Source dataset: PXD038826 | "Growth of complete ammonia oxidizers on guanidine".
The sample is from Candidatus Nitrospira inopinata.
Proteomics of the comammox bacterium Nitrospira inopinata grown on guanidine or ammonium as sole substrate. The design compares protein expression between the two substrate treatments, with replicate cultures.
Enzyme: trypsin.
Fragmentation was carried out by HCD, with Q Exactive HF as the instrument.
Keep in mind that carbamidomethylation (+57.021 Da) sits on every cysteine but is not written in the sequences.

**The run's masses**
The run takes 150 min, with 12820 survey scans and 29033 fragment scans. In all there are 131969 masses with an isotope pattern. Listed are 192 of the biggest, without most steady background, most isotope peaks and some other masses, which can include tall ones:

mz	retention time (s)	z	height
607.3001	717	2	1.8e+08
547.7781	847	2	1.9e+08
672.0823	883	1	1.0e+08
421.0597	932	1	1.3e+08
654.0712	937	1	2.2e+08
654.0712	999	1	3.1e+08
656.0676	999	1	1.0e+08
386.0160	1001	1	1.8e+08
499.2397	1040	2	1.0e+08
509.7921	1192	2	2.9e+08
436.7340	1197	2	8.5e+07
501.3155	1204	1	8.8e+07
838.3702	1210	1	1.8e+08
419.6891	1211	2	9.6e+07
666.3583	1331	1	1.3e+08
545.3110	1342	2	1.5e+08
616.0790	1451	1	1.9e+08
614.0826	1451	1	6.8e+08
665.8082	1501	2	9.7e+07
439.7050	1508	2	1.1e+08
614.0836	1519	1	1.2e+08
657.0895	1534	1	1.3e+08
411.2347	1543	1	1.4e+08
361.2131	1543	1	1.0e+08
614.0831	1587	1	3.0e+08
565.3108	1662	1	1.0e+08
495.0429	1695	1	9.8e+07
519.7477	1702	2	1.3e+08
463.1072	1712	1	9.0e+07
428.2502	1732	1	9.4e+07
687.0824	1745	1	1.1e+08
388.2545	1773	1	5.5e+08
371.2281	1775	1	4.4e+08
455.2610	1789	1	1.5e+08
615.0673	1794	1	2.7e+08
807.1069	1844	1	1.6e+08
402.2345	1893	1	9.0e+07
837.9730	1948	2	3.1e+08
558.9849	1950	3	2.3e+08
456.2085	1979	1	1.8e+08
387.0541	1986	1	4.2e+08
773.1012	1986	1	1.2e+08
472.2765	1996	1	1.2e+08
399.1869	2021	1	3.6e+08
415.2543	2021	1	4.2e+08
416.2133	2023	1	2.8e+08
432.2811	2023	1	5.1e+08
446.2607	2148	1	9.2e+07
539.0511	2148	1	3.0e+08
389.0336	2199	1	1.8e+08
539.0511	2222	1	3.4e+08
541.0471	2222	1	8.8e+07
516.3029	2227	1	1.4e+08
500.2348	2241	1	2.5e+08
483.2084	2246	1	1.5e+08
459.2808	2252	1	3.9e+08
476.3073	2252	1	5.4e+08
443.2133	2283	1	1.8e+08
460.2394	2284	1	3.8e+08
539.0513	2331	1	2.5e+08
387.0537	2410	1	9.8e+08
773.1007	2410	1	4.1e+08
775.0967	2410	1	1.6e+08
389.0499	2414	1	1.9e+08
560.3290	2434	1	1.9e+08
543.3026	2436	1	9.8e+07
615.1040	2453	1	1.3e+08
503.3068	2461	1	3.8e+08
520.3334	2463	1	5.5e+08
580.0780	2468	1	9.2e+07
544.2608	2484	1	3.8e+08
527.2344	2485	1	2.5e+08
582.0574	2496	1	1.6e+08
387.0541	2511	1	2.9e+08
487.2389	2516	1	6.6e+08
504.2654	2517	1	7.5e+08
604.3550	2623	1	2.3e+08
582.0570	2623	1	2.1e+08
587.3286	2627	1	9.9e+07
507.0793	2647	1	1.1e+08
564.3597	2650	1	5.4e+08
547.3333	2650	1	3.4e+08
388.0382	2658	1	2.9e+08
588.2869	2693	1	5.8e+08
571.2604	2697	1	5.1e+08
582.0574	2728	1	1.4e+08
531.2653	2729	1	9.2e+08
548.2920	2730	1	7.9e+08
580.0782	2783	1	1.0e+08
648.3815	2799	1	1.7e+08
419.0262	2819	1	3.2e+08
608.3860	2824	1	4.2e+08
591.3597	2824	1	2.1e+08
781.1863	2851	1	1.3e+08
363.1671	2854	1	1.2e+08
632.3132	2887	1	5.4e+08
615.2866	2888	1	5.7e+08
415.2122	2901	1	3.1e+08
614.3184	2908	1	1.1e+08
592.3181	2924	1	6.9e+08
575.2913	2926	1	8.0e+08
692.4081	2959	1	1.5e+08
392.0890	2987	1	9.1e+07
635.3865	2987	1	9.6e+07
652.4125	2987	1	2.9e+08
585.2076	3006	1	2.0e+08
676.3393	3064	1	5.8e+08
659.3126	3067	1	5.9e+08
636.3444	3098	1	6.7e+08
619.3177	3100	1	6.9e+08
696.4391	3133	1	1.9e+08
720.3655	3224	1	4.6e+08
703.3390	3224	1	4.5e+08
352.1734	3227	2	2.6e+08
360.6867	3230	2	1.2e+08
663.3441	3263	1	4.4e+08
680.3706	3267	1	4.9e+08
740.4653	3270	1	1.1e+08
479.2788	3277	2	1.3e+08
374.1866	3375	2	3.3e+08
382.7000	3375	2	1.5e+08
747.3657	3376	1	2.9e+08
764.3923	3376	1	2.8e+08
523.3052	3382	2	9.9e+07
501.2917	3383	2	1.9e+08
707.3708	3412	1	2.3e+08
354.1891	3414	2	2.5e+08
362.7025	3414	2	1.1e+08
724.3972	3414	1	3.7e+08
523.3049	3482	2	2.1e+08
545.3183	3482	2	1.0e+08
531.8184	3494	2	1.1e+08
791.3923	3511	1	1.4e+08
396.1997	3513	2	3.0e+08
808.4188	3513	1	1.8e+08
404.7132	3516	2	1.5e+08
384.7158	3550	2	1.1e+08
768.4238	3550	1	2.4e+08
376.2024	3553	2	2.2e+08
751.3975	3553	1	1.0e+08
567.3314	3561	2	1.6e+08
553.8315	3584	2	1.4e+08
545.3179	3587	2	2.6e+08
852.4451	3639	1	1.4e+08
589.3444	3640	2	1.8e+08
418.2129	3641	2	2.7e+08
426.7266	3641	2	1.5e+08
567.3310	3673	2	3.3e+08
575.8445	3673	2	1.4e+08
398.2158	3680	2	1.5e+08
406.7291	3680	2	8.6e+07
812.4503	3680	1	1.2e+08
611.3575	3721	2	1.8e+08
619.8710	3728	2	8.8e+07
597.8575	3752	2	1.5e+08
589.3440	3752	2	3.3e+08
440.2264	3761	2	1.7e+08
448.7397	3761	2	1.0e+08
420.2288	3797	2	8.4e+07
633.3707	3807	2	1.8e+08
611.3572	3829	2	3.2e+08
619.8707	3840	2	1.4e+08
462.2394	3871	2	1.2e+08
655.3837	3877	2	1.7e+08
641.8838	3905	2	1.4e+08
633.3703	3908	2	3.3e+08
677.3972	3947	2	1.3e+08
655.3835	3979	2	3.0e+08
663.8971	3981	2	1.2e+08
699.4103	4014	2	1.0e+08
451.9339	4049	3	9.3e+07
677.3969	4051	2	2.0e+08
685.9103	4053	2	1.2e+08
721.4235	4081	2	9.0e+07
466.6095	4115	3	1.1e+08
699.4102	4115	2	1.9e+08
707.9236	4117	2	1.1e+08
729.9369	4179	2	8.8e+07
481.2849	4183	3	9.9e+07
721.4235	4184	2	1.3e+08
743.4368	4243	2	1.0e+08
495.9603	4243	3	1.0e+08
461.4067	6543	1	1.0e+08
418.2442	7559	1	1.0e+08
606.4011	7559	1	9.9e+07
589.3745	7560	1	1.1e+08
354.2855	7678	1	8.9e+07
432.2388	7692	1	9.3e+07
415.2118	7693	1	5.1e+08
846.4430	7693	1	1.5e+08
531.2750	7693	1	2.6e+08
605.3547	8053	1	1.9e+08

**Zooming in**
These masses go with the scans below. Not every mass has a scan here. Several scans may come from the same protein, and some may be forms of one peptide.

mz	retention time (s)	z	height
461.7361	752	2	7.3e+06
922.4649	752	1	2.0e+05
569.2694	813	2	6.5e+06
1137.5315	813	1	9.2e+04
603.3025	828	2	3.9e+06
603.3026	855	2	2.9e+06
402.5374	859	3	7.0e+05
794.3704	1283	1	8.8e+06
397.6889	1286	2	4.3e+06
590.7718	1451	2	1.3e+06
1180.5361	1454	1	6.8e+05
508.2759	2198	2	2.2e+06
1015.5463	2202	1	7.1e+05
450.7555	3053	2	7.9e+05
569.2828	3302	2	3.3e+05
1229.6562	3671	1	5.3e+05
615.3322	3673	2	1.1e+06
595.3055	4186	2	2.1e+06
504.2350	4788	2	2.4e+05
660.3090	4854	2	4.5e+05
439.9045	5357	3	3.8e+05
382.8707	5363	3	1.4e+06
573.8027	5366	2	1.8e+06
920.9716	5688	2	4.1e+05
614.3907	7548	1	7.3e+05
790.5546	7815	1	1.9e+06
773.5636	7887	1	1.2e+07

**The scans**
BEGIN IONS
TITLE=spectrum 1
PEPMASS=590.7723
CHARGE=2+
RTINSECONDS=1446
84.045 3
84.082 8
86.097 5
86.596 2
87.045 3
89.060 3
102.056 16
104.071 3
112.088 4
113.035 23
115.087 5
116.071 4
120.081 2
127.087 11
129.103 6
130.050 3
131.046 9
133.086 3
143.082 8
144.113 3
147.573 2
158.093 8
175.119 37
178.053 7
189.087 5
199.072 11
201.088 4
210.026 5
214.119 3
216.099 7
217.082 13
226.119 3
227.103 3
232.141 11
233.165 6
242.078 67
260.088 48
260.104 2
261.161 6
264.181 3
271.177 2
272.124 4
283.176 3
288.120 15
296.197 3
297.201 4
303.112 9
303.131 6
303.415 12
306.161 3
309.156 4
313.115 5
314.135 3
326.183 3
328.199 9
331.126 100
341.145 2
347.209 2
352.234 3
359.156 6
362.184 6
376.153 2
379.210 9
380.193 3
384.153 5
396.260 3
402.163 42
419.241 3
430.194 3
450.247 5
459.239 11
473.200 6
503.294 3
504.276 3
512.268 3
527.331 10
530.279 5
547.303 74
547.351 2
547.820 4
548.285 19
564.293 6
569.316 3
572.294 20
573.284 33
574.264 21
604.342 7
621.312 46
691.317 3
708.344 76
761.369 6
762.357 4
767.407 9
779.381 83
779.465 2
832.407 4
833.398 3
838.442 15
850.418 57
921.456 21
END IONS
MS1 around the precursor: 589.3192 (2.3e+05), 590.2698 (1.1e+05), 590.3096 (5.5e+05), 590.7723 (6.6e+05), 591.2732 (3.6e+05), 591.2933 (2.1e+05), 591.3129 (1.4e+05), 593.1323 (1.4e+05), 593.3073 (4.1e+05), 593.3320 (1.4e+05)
What each peak is: 331.126 = b3 | 779.381 = y8 | 708.344 = y7 | 242.078 = b2-H2O | 850.418 = y9 | 260.088 = b2 | 621.312 = y6 | 402.163 = b4 | 175.119 = y1 | 921.456 = y10 | 102.056 = Imm-E | 232.141 = y2 | 379.210 = y3 | 131.046 = b1 | 143.082 = internal AA | 158.093 = y1-NH3 | 216.099 = internal ASG | 564.293 = y5 | 473.200 = b5 | 303.131 = a3 | 362.184 = y3-NH3 | 761.369 = y8-H2O | 115.087 = internal AA-CO | 313.115 = b3-H2O | 384.153 = b4-H2O | 450.247 = y4 | 832.407 = y9-H2O | 762.357 = y8-NH3 | 272.124 = internal EAA | 201.088 = internal EA | 112.088 = Imm-R-NH3 | 84.045 = Imm-E-H2O | 833.398 = y9-NH3 | 691.317 = y7-NH3 | 214.119 = internal AAA | 120.081 = Imm-F
Top candidate: (carb)-SEAAASGNAFGR (confidence 0.90)
Source protein: Alpha/beta hydrolase (NITINOP_0059, A0A0S4KKT2, Candidatus Nitrospira)

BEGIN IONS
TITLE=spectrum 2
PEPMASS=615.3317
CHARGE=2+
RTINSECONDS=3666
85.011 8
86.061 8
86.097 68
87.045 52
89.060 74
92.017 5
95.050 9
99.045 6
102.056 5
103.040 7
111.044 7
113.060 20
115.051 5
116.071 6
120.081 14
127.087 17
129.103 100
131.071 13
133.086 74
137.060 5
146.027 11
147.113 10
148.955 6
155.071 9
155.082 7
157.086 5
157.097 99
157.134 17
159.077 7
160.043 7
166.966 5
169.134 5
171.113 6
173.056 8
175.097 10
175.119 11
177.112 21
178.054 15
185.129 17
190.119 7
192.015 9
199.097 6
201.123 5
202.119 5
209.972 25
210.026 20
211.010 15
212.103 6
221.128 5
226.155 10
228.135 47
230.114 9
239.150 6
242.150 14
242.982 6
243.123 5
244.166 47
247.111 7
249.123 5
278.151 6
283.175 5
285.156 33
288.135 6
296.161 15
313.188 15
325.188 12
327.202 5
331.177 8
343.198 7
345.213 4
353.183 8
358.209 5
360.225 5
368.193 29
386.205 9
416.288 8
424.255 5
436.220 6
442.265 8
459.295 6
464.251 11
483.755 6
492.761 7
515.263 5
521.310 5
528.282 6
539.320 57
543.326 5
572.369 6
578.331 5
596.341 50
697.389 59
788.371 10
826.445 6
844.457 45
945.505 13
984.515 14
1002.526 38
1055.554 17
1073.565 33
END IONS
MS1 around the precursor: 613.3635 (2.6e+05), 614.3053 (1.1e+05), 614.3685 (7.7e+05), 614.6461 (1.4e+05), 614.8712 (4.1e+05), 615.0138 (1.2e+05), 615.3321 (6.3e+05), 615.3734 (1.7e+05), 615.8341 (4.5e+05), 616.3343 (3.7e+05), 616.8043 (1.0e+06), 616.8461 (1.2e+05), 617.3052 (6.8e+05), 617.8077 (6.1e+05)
What each peak is: 129.103 = a1 | 157.097 = b1 | 86.097 = Imm-L/I | 697.389 = y7 | 539.320 = y5 | 596.341 = y6 | 228.135 = b2 | 244.166 = y2 | 844.457 = y8 | 1002.526 = y10 | 285.156 = b3 | 1073.565 = y11 | 368.193 = b4-H2O | 1055.554 = y11-H2O | 127.087 = internal GP-CO | 296.161 = internal PPT | 120.081 = Imm-F | 984.515 = y10-H2O | 945.505 = y9 | 464.251 = y9-H2O++ | 226.155 = y2-H2O | 147.113 = y1 | 230.114 = internal AGT | 386.205 = b4 | 442.265 = y4 | 353.183 = internal TGPP | 155.082 = internal GP | 159.077 = internal GT | 492.761 = y10-H2O++ | 826.445 = y8-H2O | 528.282 = y11-H2O++ | 212.103 = internal AGT-H2O | 278.151 = internal PPT-H2O | 424.255 = y4-H2O | 327.202 = y3-H2O | 521.310 = y5-H2O | 221.128 = internal TF-CO | 249.123 = internal TF | 578.331 = y6-H2O | 358.209 = a4 | 515.263 = b5-H2O | 345.213 = y3
Top candidate: (carb)-LAGTFTGPPTPK (confidence 0.90)
Source protein: Cytochrome c-554 (cycA, A0A0S4KP21, Candidatus Nitrospira)

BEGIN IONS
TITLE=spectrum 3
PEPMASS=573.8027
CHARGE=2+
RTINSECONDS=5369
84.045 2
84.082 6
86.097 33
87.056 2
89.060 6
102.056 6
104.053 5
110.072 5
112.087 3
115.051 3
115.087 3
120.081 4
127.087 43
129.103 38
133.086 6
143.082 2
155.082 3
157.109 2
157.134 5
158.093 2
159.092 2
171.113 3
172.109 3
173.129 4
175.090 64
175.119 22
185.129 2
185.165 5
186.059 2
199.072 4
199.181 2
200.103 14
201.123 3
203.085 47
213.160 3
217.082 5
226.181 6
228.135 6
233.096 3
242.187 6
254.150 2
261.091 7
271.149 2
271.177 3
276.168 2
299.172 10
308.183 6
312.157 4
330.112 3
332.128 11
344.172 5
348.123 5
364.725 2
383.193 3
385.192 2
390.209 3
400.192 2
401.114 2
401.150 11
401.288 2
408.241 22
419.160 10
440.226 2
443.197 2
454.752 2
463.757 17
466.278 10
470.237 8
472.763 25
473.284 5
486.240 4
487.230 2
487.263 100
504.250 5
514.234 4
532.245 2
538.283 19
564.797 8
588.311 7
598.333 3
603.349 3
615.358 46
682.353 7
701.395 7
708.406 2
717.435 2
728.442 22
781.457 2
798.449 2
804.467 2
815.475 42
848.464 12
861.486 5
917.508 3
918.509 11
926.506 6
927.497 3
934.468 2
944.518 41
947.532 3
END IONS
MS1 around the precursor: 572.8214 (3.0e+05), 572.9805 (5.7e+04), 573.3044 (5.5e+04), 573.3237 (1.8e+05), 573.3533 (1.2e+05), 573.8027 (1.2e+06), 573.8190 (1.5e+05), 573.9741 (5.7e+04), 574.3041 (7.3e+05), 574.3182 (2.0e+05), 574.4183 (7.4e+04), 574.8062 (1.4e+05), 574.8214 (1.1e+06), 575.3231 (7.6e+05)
What each peak is: 487.263 = y4 | 175.090 = a2 | 203.085 = b2 | 615.358 = y5 | 815.475 = y7 | 944.518 = y8 | 86.097 = Imm-L/I | 472.763 = y8++ | 728.442 = y6 | 175.119 = y1 | 408.241 = y7++ | 538.283 = y9++ | 463.757 = y8-H2O++ | 332.128 = b3 | 401.150 = b4-H2O | 419.160 = b4 | 470.237 = y4-NH3 | 564.797 = precursor-H2O++ | 261.091 = internal ME | 308.183 = y5++ | 926.506 = y8-H2O | 84.082 = Imm-K-NH3 | 242.187 = internal LK | 102.056 = Imm-E | 217.082 = internal ES | 104.053 = Imm-M | 348.123 = internal MES | 504.250 = a5 | 199.072 = internal ES-H2O | 173.129 = internal SL-CO | 514.234 = b5-H2O | 598.333 = y5-NH3 | 927.497 = y8-NH3 | 330.112 = internal MES-H2O | 112.087 = Imm-R-NH3 | 233.096 = internal ME-CO | 390.209 = y3 | 201.123 = internal SL | 798.449 = y7-NH3 | 157.109 = y1-H2O | 84.045 = Imm-E-H2O | 364.725 = y6++ | 158.093 = y1-NH3 | 532.245 = b5 | 87.056 = Imm-N | 276.168 = y2
Top candidate: AMESLKPNTR (confidence 0.99)
Source protein: Cytochrome c-554 (cycA, A0A0S4KP21, Candidatus Nitrospira)

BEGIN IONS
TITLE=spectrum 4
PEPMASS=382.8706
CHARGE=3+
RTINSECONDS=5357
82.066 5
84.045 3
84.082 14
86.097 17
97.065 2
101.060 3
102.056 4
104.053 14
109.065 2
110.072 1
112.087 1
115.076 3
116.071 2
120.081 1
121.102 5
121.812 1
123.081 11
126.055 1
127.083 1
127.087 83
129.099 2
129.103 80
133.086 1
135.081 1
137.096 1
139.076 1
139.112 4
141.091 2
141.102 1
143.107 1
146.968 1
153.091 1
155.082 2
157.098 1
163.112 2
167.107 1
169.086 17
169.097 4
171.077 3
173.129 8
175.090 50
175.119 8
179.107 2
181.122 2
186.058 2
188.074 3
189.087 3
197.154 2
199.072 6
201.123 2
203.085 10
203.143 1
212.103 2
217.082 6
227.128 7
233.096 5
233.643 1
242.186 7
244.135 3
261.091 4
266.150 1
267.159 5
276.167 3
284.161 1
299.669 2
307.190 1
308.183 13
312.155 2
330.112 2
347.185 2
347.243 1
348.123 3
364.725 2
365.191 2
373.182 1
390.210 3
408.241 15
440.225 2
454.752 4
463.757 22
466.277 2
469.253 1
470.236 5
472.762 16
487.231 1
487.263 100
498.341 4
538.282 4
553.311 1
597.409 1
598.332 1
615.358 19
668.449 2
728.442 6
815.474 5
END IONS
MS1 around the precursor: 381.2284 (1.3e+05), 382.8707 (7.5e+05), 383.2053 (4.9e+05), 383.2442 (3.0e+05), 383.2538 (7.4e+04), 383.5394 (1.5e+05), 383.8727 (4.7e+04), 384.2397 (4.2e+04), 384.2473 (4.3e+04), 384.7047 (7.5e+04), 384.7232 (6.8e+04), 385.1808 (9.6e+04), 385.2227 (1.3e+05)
Same neutral mass as scan 3, in a different charge state and at about the same time. Recurring here: that scan's y5, y5++, y6, y6++, y7, y7++, y8++ and y9++.
What each peak is: 487.263 = y4 | 175.090 = a2 | 463.757 = y8-H2O++ | 615.358 = y5 | 86.097 = Imm-L/I | 472.762 = y8++ | 408.241 = y7++ | 84.082 = Imm-K-NH3 | 104.053 = Imm-M | 308.183 = y5++ | 203.085 = b2 | 173.129 = internal SL-CO | 175.119 = y1 | 242.186 = internal LK | 728.442 = y6 | 199.072 = internal ES-H2O | 217.082 = internal ES | 815.474 = y7 | 470.236 = y4-NH3 | 233.096 = internal ME-CO | 261.091 = internal ME | 102.056 = Imm-E | 538.282 = y9++ | 390.210 = y3 | 276.167 = y2 | 244.135 = y4++ | 84.045 = Imm-E-H2O | 189.087 = internal ES-CO | 348.123 = internal MES | 364.725 = y6++ | 299.669 = y5-NH3++ | 201.123 = internal SL | 212.103 = internal PN | 330.112 = internal MES-H2O | 598.332 = y5-NH3 | 373.182 = y3-NH3 | 112.087 = Imm-R-NH3 | 469.253 = y4-H2O
Top candidate: AMESLKPNTR (confidence 0.99)
Source protein: Cytochrome c-554 (cycA, A0A0S4KP21, Candidatus Nitrospira)

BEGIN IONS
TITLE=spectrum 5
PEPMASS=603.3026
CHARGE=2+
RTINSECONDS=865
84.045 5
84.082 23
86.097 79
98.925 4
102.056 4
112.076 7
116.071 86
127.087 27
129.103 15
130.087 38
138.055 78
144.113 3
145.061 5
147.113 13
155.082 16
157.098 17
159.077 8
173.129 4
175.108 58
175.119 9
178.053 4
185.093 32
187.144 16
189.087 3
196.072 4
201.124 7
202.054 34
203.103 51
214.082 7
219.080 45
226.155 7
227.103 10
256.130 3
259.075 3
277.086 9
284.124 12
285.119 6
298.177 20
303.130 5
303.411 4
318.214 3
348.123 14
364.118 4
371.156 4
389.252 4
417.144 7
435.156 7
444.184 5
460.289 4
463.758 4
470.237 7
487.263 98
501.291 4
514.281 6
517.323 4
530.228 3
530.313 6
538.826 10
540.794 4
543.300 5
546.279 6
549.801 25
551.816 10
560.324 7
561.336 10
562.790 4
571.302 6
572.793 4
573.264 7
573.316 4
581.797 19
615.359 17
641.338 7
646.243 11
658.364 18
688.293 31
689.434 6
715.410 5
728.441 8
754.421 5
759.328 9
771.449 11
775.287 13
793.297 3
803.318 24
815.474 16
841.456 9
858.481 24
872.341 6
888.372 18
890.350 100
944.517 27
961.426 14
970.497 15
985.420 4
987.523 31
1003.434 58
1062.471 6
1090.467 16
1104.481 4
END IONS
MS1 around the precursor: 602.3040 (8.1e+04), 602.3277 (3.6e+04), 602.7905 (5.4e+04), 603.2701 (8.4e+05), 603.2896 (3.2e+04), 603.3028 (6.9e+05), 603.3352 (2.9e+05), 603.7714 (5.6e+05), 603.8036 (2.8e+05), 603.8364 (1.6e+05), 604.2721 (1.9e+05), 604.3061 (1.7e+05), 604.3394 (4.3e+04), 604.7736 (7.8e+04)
What each peak is: 487.263 = y4 | 86.097 = Imm-L/I | 219.080 = b2 | 987.523 = y8 | 858.481 = y7 | 658.364 = y5 | 155.082 = b2-CH4SO | 970.497 = y8-NH3 | 348.123 = b3 | 284.124 = b3-CH4SO | 771.449 = y6 | 175.119 = y1 | 841.456 = y7-NH3 | 641.338 = y5-NH3 | 417.144 = b4-H2O | 470.237 = y4-NH3 | 435.156 = b4 | 571.302 = precursor-CH4SO++ | 84.045 = Imm-E-H2O | 754.421 = y6-NH3 | 102.056 = Imm-E | 371.156 = b4-CH4SO | 364.118 = internal M(ox)ES | 530.228 = b5-H2O
Top candidate: AM(ox)ESLK(carb)PNTR (confidence 0.90)
Source protein: Cytochrome c-554 (cycA, A0A0S4KP21, Candidatus Nitrospira)

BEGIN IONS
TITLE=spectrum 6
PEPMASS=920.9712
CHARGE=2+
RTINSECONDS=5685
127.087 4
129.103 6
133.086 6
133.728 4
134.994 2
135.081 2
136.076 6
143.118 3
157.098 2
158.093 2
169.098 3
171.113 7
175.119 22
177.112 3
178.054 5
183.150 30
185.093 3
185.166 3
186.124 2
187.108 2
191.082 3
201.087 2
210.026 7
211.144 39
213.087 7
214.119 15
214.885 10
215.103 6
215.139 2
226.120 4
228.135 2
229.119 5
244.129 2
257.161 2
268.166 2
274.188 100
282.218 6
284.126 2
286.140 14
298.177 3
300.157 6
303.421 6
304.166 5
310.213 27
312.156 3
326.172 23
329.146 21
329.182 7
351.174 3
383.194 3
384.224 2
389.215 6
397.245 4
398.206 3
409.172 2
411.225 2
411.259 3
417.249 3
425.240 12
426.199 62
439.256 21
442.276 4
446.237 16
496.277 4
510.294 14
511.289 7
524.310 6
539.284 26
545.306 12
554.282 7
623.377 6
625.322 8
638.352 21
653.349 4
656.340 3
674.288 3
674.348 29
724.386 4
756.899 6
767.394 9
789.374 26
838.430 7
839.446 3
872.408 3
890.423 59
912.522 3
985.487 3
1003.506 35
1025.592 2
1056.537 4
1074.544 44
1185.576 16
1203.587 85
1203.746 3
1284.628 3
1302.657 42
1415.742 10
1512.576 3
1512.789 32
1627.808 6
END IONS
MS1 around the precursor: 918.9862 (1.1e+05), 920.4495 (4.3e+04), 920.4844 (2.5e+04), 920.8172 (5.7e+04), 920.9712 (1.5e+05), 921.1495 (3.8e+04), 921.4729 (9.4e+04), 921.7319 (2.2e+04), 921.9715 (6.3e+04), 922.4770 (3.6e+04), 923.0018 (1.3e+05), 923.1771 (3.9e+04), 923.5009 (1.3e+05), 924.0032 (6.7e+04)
What each peak is: 274.188 = y2 | 1203.587 = y11 | 426.199 = b4 | 890.423 = y8 | 1074.544 = y10 | 1302.657 = y12 | 211.144 = internal PL | 1003.506 = y9 | 1512.789 = y14 | 183.150 = internal PL-CO | 674.348 = y6 | 310.213 = internal PLV | 789.374 = y7 | 539.284 = b5 | 326.172 = internal DPL | 175.119 = y1 | 329.146 = b3 | 439.256 = internal PLVE | 638.352 = b6 | 446.237 = y4 | 1185.576 = y11-H2O | 214.119 = b2 | 286.140 = internal EVG | 510.294 = internal PLVEA | 425.240 = internal VDPL | 545.306 = y5 | 1415.742 = y13 | 767.394 = b7 | 838.430 = b8 | 511.289 = a5 | 213.087 = internal DP | 1627.808 = y15 | 389.215 = y3 | 756.899 = y14++ | 623.377 = internal PLVEAL | 300.157 = internal VEA | 129.103 = internal VG-CO | 215.103 = internal VD | 229.119 = internal VE | 1056.537 = y10-H2O | 312.156 = internal VDP | 398.206 = a4 | 872.408 = y8-H2O | 185.093 = internal DP-CO | 656.340 = y6-H2O | 186.124 = a2 | 157.098 = internal VG | 187.108 = internal VD-CO | 215.139 = internal LT | 257.161 = y2-NH3 | 158.093 = y1-NH3 | 201.087 = internal EA
Top candidate: (carb)-AVDPLVEALTDEVGDVR (confidence 0.90)
Source protein: HEAT repeat domain-containing protein (NITINOP_0143, A0A0S4KN01, Candidatus Nitrospira)

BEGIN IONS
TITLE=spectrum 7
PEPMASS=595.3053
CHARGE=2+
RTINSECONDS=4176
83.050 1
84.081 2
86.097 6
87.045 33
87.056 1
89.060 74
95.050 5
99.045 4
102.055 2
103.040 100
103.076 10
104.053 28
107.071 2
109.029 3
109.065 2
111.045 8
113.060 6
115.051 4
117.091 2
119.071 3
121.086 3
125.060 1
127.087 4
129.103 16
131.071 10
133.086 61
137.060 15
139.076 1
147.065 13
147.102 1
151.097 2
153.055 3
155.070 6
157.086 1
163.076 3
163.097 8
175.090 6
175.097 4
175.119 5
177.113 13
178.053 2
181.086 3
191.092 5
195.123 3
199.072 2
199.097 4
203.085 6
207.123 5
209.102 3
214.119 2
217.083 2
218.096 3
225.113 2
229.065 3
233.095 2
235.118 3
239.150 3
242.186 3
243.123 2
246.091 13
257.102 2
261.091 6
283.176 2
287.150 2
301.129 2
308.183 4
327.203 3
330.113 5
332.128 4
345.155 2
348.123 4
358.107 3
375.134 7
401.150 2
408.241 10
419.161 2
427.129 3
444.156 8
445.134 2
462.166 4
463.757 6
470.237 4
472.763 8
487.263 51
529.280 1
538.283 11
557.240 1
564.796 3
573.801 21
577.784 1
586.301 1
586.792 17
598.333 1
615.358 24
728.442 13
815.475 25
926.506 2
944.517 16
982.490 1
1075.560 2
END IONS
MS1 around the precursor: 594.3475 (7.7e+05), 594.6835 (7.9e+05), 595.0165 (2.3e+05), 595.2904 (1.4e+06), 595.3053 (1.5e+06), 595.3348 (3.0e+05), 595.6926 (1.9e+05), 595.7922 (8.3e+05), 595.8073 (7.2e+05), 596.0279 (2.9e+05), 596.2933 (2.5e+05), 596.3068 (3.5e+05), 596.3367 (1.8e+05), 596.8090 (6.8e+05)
Relative to scan 3, this peptide measures about 43.01 Da heavier. The peaks in common include that scan's y5, y5++, y6, y7, y7++, y8, y8++ and y9++. Moved by the same mass: that scan's b2 to 246.091, b3 to 375.134, b4 to 462.166.
What each peak is: 487.263 = y4 | 104.053 = Imm-M | 815.475 = y7 | 615.358 = y5 | 586.792 = precursor-NH3++ | 944.517 = y8 | 246.091 = b2 | 728.442 = y6 | 538.283 = y9++ | 408.241 = y7++ | 472.763 = y8++ | 444.156 = b4-H2O | 375.134 = b3 | 86.097 = Imm-L/I | 463.757 = y8-H2O++ | 175.119 = y1 | 330.113 = internal MES-H2O | 348.123 = internal MES | 308.183 = y5++ | 470.237 = y4-NH3 | 115.051 = b1 | 462.166 = b4 | 218.096 = a2 | 84.081 = Imm-K-NH3 | 102.055 = Imm-E | 926.506 = y8-H2O | 1075.560 = y9 | 598.333 = y5-NH3 | 87.056 = a1 | 529.280 = y9-H2O++ | 557.240 = b5-H2O | 586.301 = precursor-H2O++
Top candidate: (carb)-AMESLKPNTR (confidence 0.75)
Source protein: Cytochrome c-554 (cycA, A0A0S4KP21, Candidatus Nitrospira), if the peptide is right

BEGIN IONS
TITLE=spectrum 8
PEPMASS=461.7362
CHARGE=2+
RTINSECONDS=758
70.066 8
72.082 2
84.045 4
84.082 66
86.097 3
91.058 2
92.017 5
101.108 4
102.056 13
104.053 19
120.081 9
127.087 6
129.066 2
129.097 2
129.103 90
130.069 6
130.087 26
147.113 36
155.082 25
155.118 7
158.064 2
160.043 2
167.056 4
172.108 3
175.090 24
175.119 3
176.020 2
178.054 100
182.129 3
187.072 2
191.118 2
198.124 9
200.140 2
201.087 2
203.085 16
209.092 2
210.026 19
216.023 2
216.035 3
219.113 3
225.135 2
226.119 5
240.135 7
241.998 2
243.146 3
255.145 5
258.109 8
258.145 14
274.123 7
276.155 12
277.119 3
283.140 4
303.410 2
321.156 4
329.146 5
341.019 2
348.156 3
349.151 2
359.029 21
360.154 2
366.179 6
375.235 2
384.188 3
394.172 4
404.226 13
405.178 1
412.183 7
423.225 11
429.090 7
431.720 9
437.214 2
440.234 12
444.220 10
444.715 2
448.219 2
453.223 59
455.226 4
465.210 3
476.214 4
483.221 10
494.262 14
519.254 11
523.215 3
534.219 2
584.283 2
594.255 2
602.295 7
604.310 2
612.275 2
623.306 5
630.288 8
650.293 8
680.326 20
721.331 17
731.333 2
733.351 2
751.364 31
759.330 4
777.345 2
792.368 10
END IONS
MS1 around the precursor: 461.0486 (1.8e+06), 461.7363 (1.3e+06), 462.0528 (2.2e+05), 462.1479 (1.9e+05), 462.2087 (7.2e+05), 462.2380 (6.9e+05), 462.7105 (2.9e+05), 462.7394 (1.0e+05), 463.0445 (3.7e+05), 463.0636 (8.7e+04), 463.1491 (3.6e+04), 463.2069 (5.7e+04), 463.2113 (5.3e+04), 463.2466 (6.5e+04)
What each peak is: 129.103 = y1-H2O | 84.082 = Imm-K-NH3 | 453.223 = precursor-NH3++ | 147.113 = y1 | 751.364 = y7 | 130.087 = y1-NH3 | 680.326 = y6 | 258.145 = y2-H2O | 494.262 = y4 | 102.056 = Imm-E | 276.155 = y2 | 423.225 = y3 | 483.221 = b5-NH3 | 120.081 = Imm-F | 258.109 = internal AGE | 630.288 = b6-NH3 | 412.183 = b4-NH3 | 226.119 = b2-NH3 | 329.146 = internal AGEA | 623.306 = y5 | 101.108 = Imm-K | 759.330 = b7-NH3 | 283.140 = b3-NH3 | 84.045 = Imm-E-H2O | 348.156 = internal EAF | 243.146 = b2 | 172.108 = b1 | 733.351 = y7-H2O | 225.135 = b2-H2O | 405.178 = internal GEAF
Top candidate: (carb)-KAGEAFEK (confidence 0.90)
Source protein: Cytochrome c-554 (cycA, A0A0S4KP21, Candidatus Nitrospira)

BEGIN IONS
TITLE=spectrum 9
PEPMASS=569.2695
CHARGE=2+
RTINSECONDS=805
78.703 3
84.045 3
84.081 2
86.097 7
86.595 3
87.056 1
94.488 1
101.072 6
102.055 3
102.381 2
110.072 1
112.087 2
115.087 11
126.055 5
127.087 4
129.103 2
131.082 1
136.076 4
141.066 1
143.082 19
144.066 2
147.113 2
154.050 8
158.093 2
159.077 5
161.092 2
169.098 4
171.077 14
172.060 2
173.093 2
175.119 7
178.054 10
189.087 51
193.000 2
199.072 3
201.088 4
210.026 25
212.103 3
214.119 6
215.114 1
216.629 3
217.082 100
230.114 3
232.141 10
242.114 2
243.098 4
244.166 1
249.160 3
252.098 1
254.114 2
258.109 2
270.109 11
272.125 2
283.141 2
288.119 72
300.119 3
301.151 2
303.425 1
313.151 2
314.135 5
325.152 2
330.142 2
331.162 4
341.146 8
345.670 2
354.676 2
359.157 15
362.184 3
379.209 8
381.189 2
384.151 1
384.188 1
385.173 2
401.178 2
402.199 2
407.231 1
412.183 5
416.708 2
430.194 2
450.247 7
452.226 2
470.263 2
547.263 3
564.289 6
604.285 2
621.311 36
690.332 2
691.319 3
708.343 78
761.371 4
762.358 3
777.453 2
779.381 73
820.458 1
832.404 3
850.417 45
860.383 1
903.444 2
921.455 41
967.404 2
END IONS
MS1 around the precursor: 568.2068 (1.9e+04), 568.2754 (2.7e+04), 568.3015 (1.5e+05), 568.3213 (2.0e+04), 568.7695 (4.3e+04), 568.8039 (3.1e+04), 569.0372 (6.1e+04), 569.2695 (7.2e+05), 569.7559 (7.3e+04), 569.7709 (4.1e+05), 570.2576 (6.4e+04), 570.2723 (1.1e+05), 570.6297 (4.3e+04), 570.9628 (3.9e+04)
Compared with scan 1, the neutral mass is about 43.01 Da lighter. Shared peaks include that scan's y3, y4, y5, y6, y7, y8, y9 and y10. Shifted by that mass: scan 1's b2 to 217.082, b3 to 288.119, b4 to 359.157, b5 to 430.194.
What each peak is: 217.082 = b2 | 708.343 = y7 | 779.381 = y8 | 288.119 = b3 | 189.087 = a2 | 850.417 = y9 | 921.455 = y10 | 621.311 = y6 | 143.082 = internal AA | 359.157 = b4 | 115.087 = internal AA-CO | 270.109 = b3-H2O | 232.141 = y2 | 341.146 = b4-H2O | 379.209 = y3 | 175.119 = y1 | 450.247 = y4 | 564.289 = y5 | 214.119 = internal AAA | 412.183 = b5-H2O | 159.077 = internal AS | 331.162 = a4 | 761.371 = y8-H2O | 201.088 = internal EA | 199.072 = b2-H2O | 762.358 = y8-NH3 | 230.114 = internal AAS | 102.055 = Imm-E | 362.184 = y3-NH3 | 212.103 = internal AAS-H2O | 84.045 = Imm-E-H2O | 547.263 = y5-NH3 | 691.319 = y7-NH3 | 832.404 = y9-H2O | 690.332 = y7-H2O | 301.151 = internal AAAS | 903.444 = y10-H2O | 430.194 = b5 | 158.093 = y1-NH3 | 416.708 = y9-H2O++ | 452.226 = y10-H2O++ | 330.142 = internal ASGN | 604.285 = y6-NH3 | 381.189 = y8-H2O++ | 254.114 = internal EAA-H2O | 173.093 = internal EA-CO | 345.670 = y7-H2O++ | 354.676 = y7++ | 272.125 = internal EAA | 112.087 = Imm-R-NH3 | 402.199 = a5 | 131.082 = internal AS-CO | 87.056 = Imm-N | 141.066 = internal AS-H2O | 215.114 = y2-NH3
Top candidate: SEAAASGNAFGR (confidence 0.99)
Source protein: Alpha/beta hydrolase (NITINOP_0059, A0A0S4KKT2, Candidatus Nitrospira)

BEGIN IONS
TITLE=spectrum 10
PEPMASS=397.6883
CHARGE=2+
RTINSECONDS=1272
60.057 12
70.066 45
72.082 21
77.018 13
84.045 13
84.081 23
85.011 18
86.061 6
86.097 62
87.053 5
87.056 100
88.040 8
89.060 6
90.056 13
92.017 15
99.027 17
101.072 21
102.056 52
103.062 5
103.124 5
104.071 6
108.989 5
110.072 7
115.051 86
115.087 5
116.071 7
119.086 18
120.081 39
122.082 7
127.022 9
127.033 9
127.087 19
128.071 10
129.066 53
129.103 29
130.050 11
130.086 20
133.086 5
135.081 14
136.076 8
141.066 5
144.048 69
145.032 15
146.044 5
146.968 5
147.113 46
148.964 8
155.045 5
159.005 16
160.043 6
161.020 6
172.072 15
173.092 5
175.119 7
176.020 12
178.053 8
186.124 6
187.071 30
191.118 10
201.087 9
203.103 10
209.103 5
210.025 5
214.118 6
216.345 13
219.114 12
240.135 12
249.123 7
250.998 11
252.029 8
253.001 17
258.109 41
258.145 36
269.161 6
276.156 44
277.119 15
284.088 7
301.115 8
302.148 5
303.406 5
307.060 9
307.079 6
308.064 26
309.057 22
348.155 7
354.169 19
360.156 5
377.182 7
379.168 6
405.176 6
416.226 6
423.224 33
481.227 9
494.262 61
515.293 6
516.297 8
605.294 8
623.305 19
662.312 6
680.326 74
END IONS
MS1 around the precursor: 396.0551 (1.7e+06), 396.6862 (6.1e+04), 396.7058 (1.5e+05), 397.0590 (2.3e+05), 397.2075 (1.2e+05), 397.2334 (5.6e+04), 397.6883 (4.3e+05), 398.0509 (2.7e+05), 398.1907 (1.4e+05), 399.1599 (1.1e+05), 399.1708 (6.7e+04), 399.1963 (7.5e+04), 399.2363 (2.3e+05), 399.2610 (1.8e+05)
Against scan 8, the neutral mass is about 128.10 Da lighter. The peaks in common include scan 8's y1, y2, y3, y4, y5 and y6. Moved by the same mass: that scan's b2 to 115.051 (b1 here).
What each peak is: 87.056 = a1 | 115.051 = b1 | 680.326 = y6 | 494.262 = y4 | 102.056 = Imm-E | 147.113 = y1 | 276.156 = y2 | 258.109 = internal GEA | 120.081 = Imm-F | 258.145 = y2-H2O | 423.224 = y3 | 129.103 = y1-H2O | 84.081 = Imm-K-NH3 | 130.086 = y1-NH3 | 623.305 = y5 | 172.072 = b2 | 84.045 = Imm-E-H2O | 605.294 = y5-H2O | 301.115 = b3 | 348.155 = internal EAF | 662.312 = y6-H2O | 405.176 = internal GEAF
Top candidate: (carb)-AGEAFEK (confidence 0.90)
Source protein: Cytochrome c-554 (cycA, A0A0S4KP21, Candidatus Nitrospira)

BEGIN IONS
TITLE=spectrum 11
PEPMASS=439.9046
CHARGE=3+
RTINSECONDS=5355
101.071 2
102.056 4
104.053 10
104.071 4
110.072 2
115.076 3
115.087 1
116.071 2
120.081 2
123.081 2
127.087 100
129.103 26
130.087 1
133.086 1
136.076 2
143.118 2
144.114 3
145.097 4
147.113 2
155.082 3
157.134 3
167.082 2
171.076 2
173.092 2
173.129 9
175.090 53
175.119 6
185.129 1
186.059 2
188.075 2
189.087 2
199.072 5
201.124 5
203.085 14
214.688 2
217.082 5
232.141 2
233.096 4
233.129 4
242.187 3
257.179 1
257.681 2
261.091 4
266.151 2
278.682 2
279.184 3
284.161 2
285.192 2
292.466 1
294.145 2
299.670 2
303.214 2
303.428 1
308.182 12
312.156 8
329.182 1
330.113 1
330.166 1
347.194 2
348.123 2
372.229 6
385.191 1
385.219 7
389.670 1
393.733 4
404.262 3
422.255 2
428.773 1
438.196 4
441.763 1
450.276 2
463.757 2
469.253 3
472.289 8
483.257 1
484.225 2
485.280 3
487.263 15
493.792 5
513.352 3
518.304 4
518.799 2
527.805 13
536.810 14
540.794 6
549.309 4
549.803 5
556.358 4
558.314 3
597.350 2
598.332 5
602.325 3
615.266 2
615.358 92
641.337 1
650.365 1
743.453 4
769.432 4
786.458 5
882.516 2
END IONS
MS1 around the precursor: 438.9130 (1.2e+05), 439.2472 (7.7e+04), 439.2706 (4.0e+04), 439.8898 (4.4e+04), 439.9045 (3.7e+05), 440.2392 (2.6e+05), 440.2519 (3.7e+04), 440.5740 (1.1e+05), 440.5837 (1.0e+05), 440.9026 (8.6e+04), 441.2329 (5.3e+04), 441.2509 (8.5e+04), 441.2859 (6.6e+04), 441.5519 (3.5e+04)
Relative to scan 3, the neutral mass is about 171.10 Da heavier. The peaks in common include that scan's b2. Shifted by that mass, divided by the ion's charge: that scan's y5 to 786.458 (y6 here), y5++ to 393.733 (y6++ here), y6++ to 450.276 (y7++ here), y7++ to 493.792 (y8++ here), y8++ to 558.314 (y9++ here).
What each peak is: 615.358 = y5 | 175.090 = a2 | 129.103 = y1-H2O | 203.085 = b2 | 308.182 = y5++ | 104.053 = Imm-M | 173.129 = internal SL-CO | 312.156 = internal ESL-H2O | 385.219 = y6-NH3++ | 201.124 = internal SL | 199.072 = internal ES-H2O | 786.458 = y6 | 217.082 = internal ES | 493.792 = y8++ | 598.332 = y5-NH3 | 549.803 = y9-NH3++ | 549.309 = y9-H2O++ | 102.056 = Imm-E | 261.091 = internal ME | 518.304 = y4 | 393.733 = y6++ | 233.096 = internal ME-CO | 769.432 = y6-NH3 | 558.314 = y9++ | 469.253 = internal PNTR | 404.262 = y3 | 485.280 = y8-NH3++ | 285.192 = internal LK(carb) | 147.113 = y1 | 189.087 = internal ES-CO | 597.350 = y5-H2O | 299.670 = y5-NH3++ | 882.516 = y7-NH3 | 303.214 = y2 | 450.276 = y7++ | 348.123 = internal MES | 330.166 = internal ESL | 130.087 = y1-NH3 | 330.113 = internal MES-H2O | 441.763 = y7-NH3++
Top candidate: AMESLK(carb)PNTRK (confidence 0.85)
Source protein: Cytochrome c-554 (cycA, A0A0S4KP21, Candidatus Nitrospira)

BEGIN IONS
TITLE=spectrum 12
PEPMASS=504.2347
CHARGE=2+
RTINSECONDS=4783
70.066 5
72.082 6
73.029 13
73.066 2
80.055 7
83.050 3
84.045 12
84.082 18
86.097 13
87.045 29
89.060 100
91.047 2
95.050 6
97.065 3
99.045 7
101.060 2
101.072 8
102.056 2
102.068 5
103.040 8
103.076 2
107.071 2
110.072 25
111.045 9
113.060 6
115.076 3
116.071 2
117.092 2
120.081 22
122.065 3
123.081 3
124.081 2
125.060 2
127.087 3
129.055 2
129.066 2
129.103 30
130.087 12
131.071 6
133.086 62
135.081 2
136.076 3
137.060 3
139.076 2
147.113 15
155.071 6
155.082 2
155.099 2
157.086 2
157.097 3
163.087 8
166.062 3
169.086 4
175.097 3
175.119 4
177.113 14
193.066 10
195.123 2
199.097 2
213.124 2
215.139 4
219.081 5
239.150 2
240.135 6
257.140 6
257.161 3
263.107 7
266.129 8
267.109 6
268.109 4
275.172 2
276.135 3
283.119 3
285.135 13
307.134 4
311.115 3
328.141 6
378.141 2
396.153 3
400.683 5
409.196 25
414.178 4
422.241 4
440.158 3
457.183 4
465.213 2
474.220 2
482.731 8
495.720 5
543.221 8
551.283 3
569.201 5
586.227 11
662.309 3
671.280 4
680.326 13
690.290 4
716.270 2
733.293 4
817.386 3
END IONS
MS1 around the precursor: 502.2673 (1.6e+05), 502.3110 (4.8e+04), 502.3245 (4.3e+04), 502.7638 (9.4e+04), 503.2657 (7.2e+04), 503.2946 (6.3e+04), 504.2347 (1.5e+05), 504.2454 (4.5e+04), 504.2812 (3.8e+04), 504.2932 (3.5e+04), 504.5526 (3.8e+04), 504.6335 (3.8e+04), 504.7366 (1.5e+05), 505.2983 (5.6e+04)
What each peak is: 129.103 = y1-H2O | 409.196 = y6++ | 110.072 = Imm-H | 120.081 = Imm-F | 84.082 = Imm-K-NH3 | 147.113 = y1 | 680.326 = y5 | 84.045 = Imm-E-H2O | 130.087 = y1-NH3 | 586.227 = b4 | 101.072 = Imm-Q | 163.087 = a1 | 543.221 = internal HEEF | 328.141 = b2 | 400.683 = y6-NH3++ | 495.720 = precursor-NH3++ | 422.241 = y3 | 733.293 = b5 | 457.183 = b3 | 551.283 = y4 | 396.153 = internal HEE | 257.161 = y2-H2O | 662.309 = y5-H2O | 817.386 = y6 | 275.172 = y2 | 378.141 = internal HEE-H2O | 102.056 = Imm-E
Top candidate: (carb)-FHEEFQK (confidence 0.85)
Source protein: Cytochrome c-554 (cycA, A0A0S4KP21, Candidatus Nitrospira)

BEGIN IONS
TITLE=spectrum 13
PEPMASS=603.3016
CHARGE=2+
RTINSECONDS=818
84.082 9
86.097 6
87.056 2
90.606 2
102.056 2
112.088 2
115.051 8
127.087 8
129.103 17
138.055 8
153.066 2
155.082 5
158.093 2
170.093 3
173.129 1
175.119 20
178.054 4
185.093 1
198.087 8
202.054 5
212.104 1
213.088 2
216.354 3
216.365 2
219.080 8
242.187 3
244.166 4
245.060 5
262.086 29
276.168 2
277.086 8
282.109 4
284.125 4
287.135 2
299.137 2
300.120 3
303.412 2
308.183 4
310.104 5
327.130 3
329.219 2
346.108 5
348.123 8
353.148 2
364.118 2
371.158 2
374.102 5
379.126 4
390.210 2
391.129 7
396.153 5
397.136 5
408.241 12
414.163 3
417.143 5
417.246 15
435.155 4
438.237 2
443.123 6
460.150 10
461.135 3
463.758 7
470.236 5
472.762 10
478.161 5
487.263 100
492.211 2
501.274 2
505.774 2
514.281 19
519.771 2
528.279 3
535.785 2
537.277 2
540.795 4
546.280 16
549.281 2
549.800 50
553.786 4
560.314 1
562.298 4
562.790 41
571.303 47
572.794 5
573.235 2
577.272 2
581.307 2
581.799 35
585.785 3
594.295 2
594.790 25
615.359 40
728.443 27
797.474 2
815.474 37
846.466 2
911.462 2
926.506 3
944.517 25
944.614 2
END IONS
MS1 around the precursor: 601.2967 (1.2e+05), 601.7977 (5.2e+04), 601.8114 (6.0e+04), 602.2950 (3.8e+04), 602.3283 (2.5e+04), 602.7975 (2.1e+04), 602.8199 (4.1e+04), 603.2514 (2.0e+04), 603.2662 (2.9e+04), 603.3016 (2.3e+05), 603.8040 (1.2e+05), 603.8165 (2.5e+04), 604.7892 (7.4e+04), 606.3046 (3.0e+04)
Relative to scan 3, the neutral mass is about 59.00 Da heavier. Shared peaks include that scan's y4, y5, y5++, y6, y7, y7++, y8 and y8++. Shifted by that mass: that scan's b2 to 262.086, b3 to 391.129, b4 to 478.161.
What each peak is: 487.263 = y4 | 571.303 = precursor-CH4SO++ | 615.359 = y5 | 815.474 = y7 | 262.086 = b2 | 728.443 = y6 | 594.790 = precursor-NH3++ | 944.517 = y8 | 175.119 = y1 | 514.281 = y9-CH4SO++ | 546.280 = y9++ | 408.241 = y7++ | 460.150 = b4-H2O | 472.762 = y8++ | 84.082 = Imm-K-NH3 | 198.087 = b2-CH4SO | 115.051 = b1 | 277.086 = internal M(ox)E | 391.129 = b3 | 463.758 = y8-H2O++ | 86.097 = Imm-L/I | 346.108 = internal M(ox)ES-H2O | 478.161 = b4 | 470.236 = y4-NH3 | 308.183 = y5++ | 414.163 = b4-CH4SO | 327.130 = b3-CH4SO | 242.187 = internal LK | 926.506 = y8-H2O | 102.056 = Imm-E | 364.118 = internal M(ox)ES | 537.277 = y9-H2O++ | 158.093 = y1-NH3 | 573.235 = b5-H2O | 112.088 = Imm-R-NH3 | 276.168 = y2 | 390.210 = y3 | 87.056 = a1 | 594.295 = precursor-H2O++ | 329.219 = internal SLK | 212.104 = internal PN
Top candidate: (carb)-AM(ox)ESLKPNTR (confidence 0.85)
Source protein: Cytochrome c-554 (cycA, A0A0S4KP21, Candidatus Nitrospira)

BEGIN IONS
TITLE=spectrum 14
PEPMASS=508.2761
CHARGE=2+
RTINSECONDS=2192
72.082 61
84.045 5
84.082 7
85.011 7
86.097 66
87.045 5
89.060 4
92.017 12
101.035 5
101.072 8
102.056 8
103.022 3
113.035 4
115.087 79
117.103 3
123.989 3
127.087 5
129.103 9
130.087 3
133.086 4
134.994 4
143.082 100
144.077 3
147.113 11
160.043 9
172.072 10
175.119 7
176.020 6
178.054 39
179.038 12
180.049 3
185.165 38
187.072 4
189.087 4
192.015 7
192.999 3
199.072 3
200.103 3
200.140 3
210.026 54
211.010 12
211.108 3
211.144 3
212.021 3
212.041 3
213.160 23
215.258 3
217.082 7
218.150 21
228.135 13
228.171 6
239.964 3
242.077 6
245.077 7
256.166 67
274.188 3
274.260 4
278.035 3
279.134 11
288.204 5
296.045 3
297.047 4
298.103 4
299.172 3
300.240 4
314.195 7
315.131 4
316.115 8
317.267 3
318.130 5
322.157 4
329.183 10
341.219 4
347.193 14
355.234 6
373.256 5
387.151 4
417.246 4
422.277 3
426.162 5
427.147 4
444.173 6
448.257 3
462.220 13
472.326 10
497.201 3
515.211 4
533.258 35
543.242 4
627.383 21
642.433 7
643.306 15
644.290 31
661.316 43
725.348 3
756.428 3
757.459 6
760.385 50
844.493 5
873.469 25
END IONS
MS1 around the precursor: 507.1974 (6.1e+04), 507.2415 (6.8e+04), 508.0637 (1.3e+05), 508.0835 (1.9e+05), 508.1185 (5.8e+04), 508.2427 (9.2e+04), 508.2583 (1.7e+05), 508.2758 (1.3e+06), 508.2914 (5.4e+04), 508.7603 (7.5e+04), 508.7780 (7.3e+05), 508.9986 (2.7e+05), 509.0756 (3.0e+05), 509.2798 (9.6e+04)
What each peak is: 143.082 = b1 | 115.087 = a1 | 256.166 = b2 | 86.097 = Imm-L/I | 72.082 = Imm-V | 760.385 = y7 | 661.316 = y6 | 185.165 = internal LV-CO | 533.258 = y5 | 644.290 = y6-NH3 | 873.469 = y8 | 213.160 = internal LV | 218.150 = y2 | 643.306 = y6-H2O | 347.193 = y3 | 228.135 = internal VQ | 462.220 = y4 | 147.113 = y1 | 329.183 = y3-H2O | 129.103 = y1-H2O | 316.115 = internal ADE | 102.056 = Imm-E | 101.072 = Imm-Q | 217.082 = internal DE-CO | 84.082 = Imm-K-NH3 | 245.077 = internal DE | 228.171 = a2 | 444.173 = internal QADE | 355.234 = b3 | 84.045 = Imm-E-H2O | 298.103 = internal ADE-H2O | 341.219 = internal LVQ | 187.072 = internal AD | 387.151 = internal ADEA | 315.131 = internal QAD | 322.157 = y6-H2O++ | 130.087 = y1-NH3 | 299.172 = internal VQA | 200.140 = y2-H2O | 200.103 = internal QA
Top candidate: (carb)-VLVQADEAK (confidence 0.90)
Source protein: Alpha/beta hydrolase (NITINOP_0059, A0A0S4KKT2, Candidatus Nitrospira)

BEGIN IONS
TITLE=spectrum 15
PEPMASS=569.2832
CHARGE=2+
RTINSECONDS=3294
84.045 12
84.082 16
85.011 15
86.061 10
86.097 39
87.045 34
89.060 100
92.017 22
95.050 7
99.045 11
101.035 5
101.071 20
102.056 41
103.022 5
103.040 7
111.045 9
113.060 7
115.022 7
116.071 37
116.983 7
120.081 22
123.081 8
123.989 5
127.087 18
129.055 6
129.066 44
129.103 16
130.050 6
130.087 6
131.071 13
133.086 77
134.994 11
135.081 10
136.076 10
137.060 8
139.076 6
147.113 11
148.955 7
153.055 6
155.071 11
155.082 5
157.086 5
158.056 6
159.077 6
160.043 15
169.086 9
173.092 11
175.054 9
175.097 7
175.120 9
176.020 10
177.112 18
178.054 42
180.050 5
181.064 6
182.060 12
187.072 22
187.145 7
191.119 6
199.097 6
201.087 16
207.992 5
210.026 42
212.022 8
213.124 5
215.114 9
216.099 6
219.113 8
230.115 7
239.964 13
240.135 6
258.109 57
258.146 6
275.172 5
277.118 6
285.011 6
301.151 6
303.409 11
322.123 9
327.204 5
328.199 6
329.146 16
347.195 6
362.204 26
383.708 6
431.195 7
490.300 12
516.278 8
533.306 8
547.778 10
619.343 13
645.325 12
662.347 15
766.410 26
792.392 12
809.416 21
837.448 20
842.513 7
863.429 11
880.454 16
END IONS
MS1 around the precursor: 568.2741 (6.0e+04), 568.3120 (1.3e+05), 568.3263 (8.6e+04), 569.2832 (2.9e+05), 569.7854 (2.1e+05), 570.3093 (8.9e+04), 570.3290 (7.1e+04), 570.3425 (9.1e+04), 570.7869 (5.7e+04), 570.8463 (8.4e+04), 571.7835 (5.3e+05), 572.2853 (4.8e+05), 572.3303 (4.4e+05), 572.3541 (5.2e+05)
What each peak is: 258.109 = b3 | 129.066 = b2 | 102.056 = Imm-E | 362.204 = y3 | 120.081 = Imm-F | 809.416 = y6 | 101.071 = a2 | 329.146 = b4 | 129.103 = y1-H2O | 84.082 = Imm-K-NH3 | 880.454 = y7 | 662.347 = y5 | 84.045 = Imm-E-H2O | 792.392 = y6-NH3 | 645.325 = y5-NH3 | 147.113 = y1 | 863.429 = y7-NH3 | 533.306 = y4 | 516.278 = y4-NH3 | 230.115 = a3 | 258.146 = y2-NH3 | 301.151 = a4 | 130.087 = y1-NH3 | 275.172 = y2
Top candidate: AGEAFEK(carb)SQK (confidence 0.90)
Source protein: Cytochrome c-554 (cycA, A0A0S4KP21, Candidatus Nitrospira)

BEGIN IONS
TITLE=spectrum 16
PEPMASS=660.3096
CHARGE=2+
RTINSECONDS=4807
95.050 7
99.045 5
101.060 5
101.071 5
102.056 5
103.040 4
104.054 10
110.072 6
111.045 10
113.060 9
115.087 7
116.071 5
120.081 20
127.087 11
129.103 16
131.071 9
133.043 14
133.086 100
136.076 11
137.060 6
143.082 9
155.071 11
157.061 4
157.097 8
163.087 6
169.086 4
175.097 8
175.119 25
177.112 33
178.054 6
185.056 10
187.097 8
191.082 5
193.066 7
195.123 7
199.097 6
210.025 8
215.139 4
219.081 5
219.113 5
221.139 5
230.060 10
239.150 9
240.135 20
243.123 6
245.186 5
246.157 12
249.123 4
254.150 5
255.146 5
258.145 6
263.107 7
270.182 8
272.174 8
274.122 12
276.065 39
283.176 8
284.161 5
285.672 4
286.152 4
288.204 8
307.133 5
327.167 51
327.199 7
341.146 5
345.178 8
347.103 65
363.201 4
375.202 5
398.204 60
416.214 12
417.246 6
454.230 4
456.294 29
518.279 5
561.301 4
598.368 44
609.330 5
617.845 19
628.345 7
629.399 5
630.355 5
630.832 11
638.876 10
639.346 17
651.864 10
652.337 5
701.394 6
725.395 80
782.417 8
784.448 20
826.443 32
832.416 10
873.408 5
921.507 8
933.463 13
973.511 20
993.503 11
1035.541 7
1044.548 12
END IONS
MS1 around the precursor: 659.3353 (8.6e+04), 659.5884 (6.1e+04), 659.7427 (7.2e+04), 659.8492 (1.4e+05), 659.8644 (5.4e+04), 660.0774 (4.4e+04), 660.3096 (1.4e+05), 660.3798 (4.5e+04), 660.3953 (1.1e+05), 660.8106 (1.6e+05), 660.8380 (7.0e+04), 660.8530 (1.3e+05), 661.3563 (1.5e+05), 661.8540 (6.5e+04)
What each peak is: 725.395 = y7 | 347.103 = b3 | 276.065 = b2 | 826.443 = y8 | 456.294 = y4 | 175.119 = y1 | 973.511 = y9 | 120.081 = Imm-F | 133.043 = a1 | 1044.548 = y10 | 272.174 = y2 | 628.345 = y6 | 255.146 = y2-NH3 | 341.146 = internal PGDA | 363.201 = y7++ | 454.230 = internal PGDAL
Top candidate: CDAFTPGDALPR (confidence 0.98)
Source protein: Alpha/beta hydrolase (NITINOP_0059, A0A0S4KKT2, Candidatus Nitrospira)

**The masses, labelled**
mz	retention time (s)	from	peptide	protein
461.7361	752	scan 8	(carb)-KAGEAFEK	cycA
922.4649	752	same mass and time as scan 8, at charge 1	(carb)-KAGEAFEK	cycA
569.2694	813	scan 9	SEAAASGNAFGR	Alpha/beta hydrolase (A0A0S4KKT2)
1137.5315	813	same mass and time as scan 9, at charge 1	SEAAASGNAFGR	Alpha/beta hydrolase (A0A0S4KKT2)
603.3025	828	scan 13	(carb)-AM(ox)ESLKPNTR	cycA
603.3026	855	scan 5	AM(ox)ESLK(carb)PNTR	cycA
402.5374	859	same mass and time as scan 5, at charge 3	AM(ox)ESLK(carb)PNTR	cycA
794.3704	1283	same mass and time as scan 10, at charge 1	(carb)-AGEAFEK	cycA
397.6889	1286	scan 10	(carb)-AGEAFEK	cycA
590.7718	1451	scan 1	(carb)-SEAAASGNAFGR	Alpha/beta hydrolase (A0A0S4KKT2)
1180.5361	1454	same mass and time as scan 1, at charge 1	(carb)-SEAAASGNAFGR	Alpha/beta hydrolase (A0A0S4KKT2)
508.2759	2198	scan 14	(carb)-VLVQADEAK	Alpha/beta hydrolase (A0A0S4KKT2)
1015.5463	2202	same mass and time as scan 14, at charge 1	(carb)-VLVQADEAK	Alpha/beta hydrolase (A0A0S4KKT2)
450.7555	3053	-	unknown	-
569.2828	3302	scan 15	AGEAFEK(carb)SQK	cycA
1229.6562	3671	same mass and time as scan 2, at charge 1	(carb)-LAGTFTGPPTPK	cycA
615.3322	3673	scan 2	(carb)-LAGTFTGPPTPK	cycA
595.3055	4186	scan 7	(carb)-AMESLKPNTR (uncertain)	cycA, if the peptide is right
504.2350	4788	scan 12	(carb)-FHEEFQK	cycA
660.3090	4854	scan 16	CDAFTPGDALPR	Alpha/beta hydrolase (A0A0S4KKT2)
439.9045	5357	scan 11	AMESLK(carb)PNTRK	cycA
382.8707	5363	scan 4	AMESLKPNTR	cycA
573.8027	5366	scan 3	AMESLKPNTR	cycA
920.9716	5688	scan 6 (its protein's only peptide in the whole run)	(carb)-AVDPLVEALTDEVGDVR	HEAT repeat domain-containing protein (A0A0S4KN01) (rests on one peptide)
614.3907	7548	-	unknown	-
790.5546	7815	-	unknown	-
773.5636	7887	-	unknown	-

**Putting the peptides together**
- Scans 1, 9, 14 and 16: 3 peptides of Alpha/beta hydrolase (NITINOP_0059, A0A0S4KKT2, Candidatus Nitrospira). These scans cover residues 42-50, 184-195 and 238-249 of its 379 residues.
- Scans 2, 3, 4, 5, 8, 10, 11, 12, 13 and 15: 7 peptides of Cytochrome c-554 (cycA, A0A0S4KP21, Candidatus Nitrospira). These scans cover residues 53-63, 127-137 and 207-225 of its 239 residues. Scan 7 may belong here too.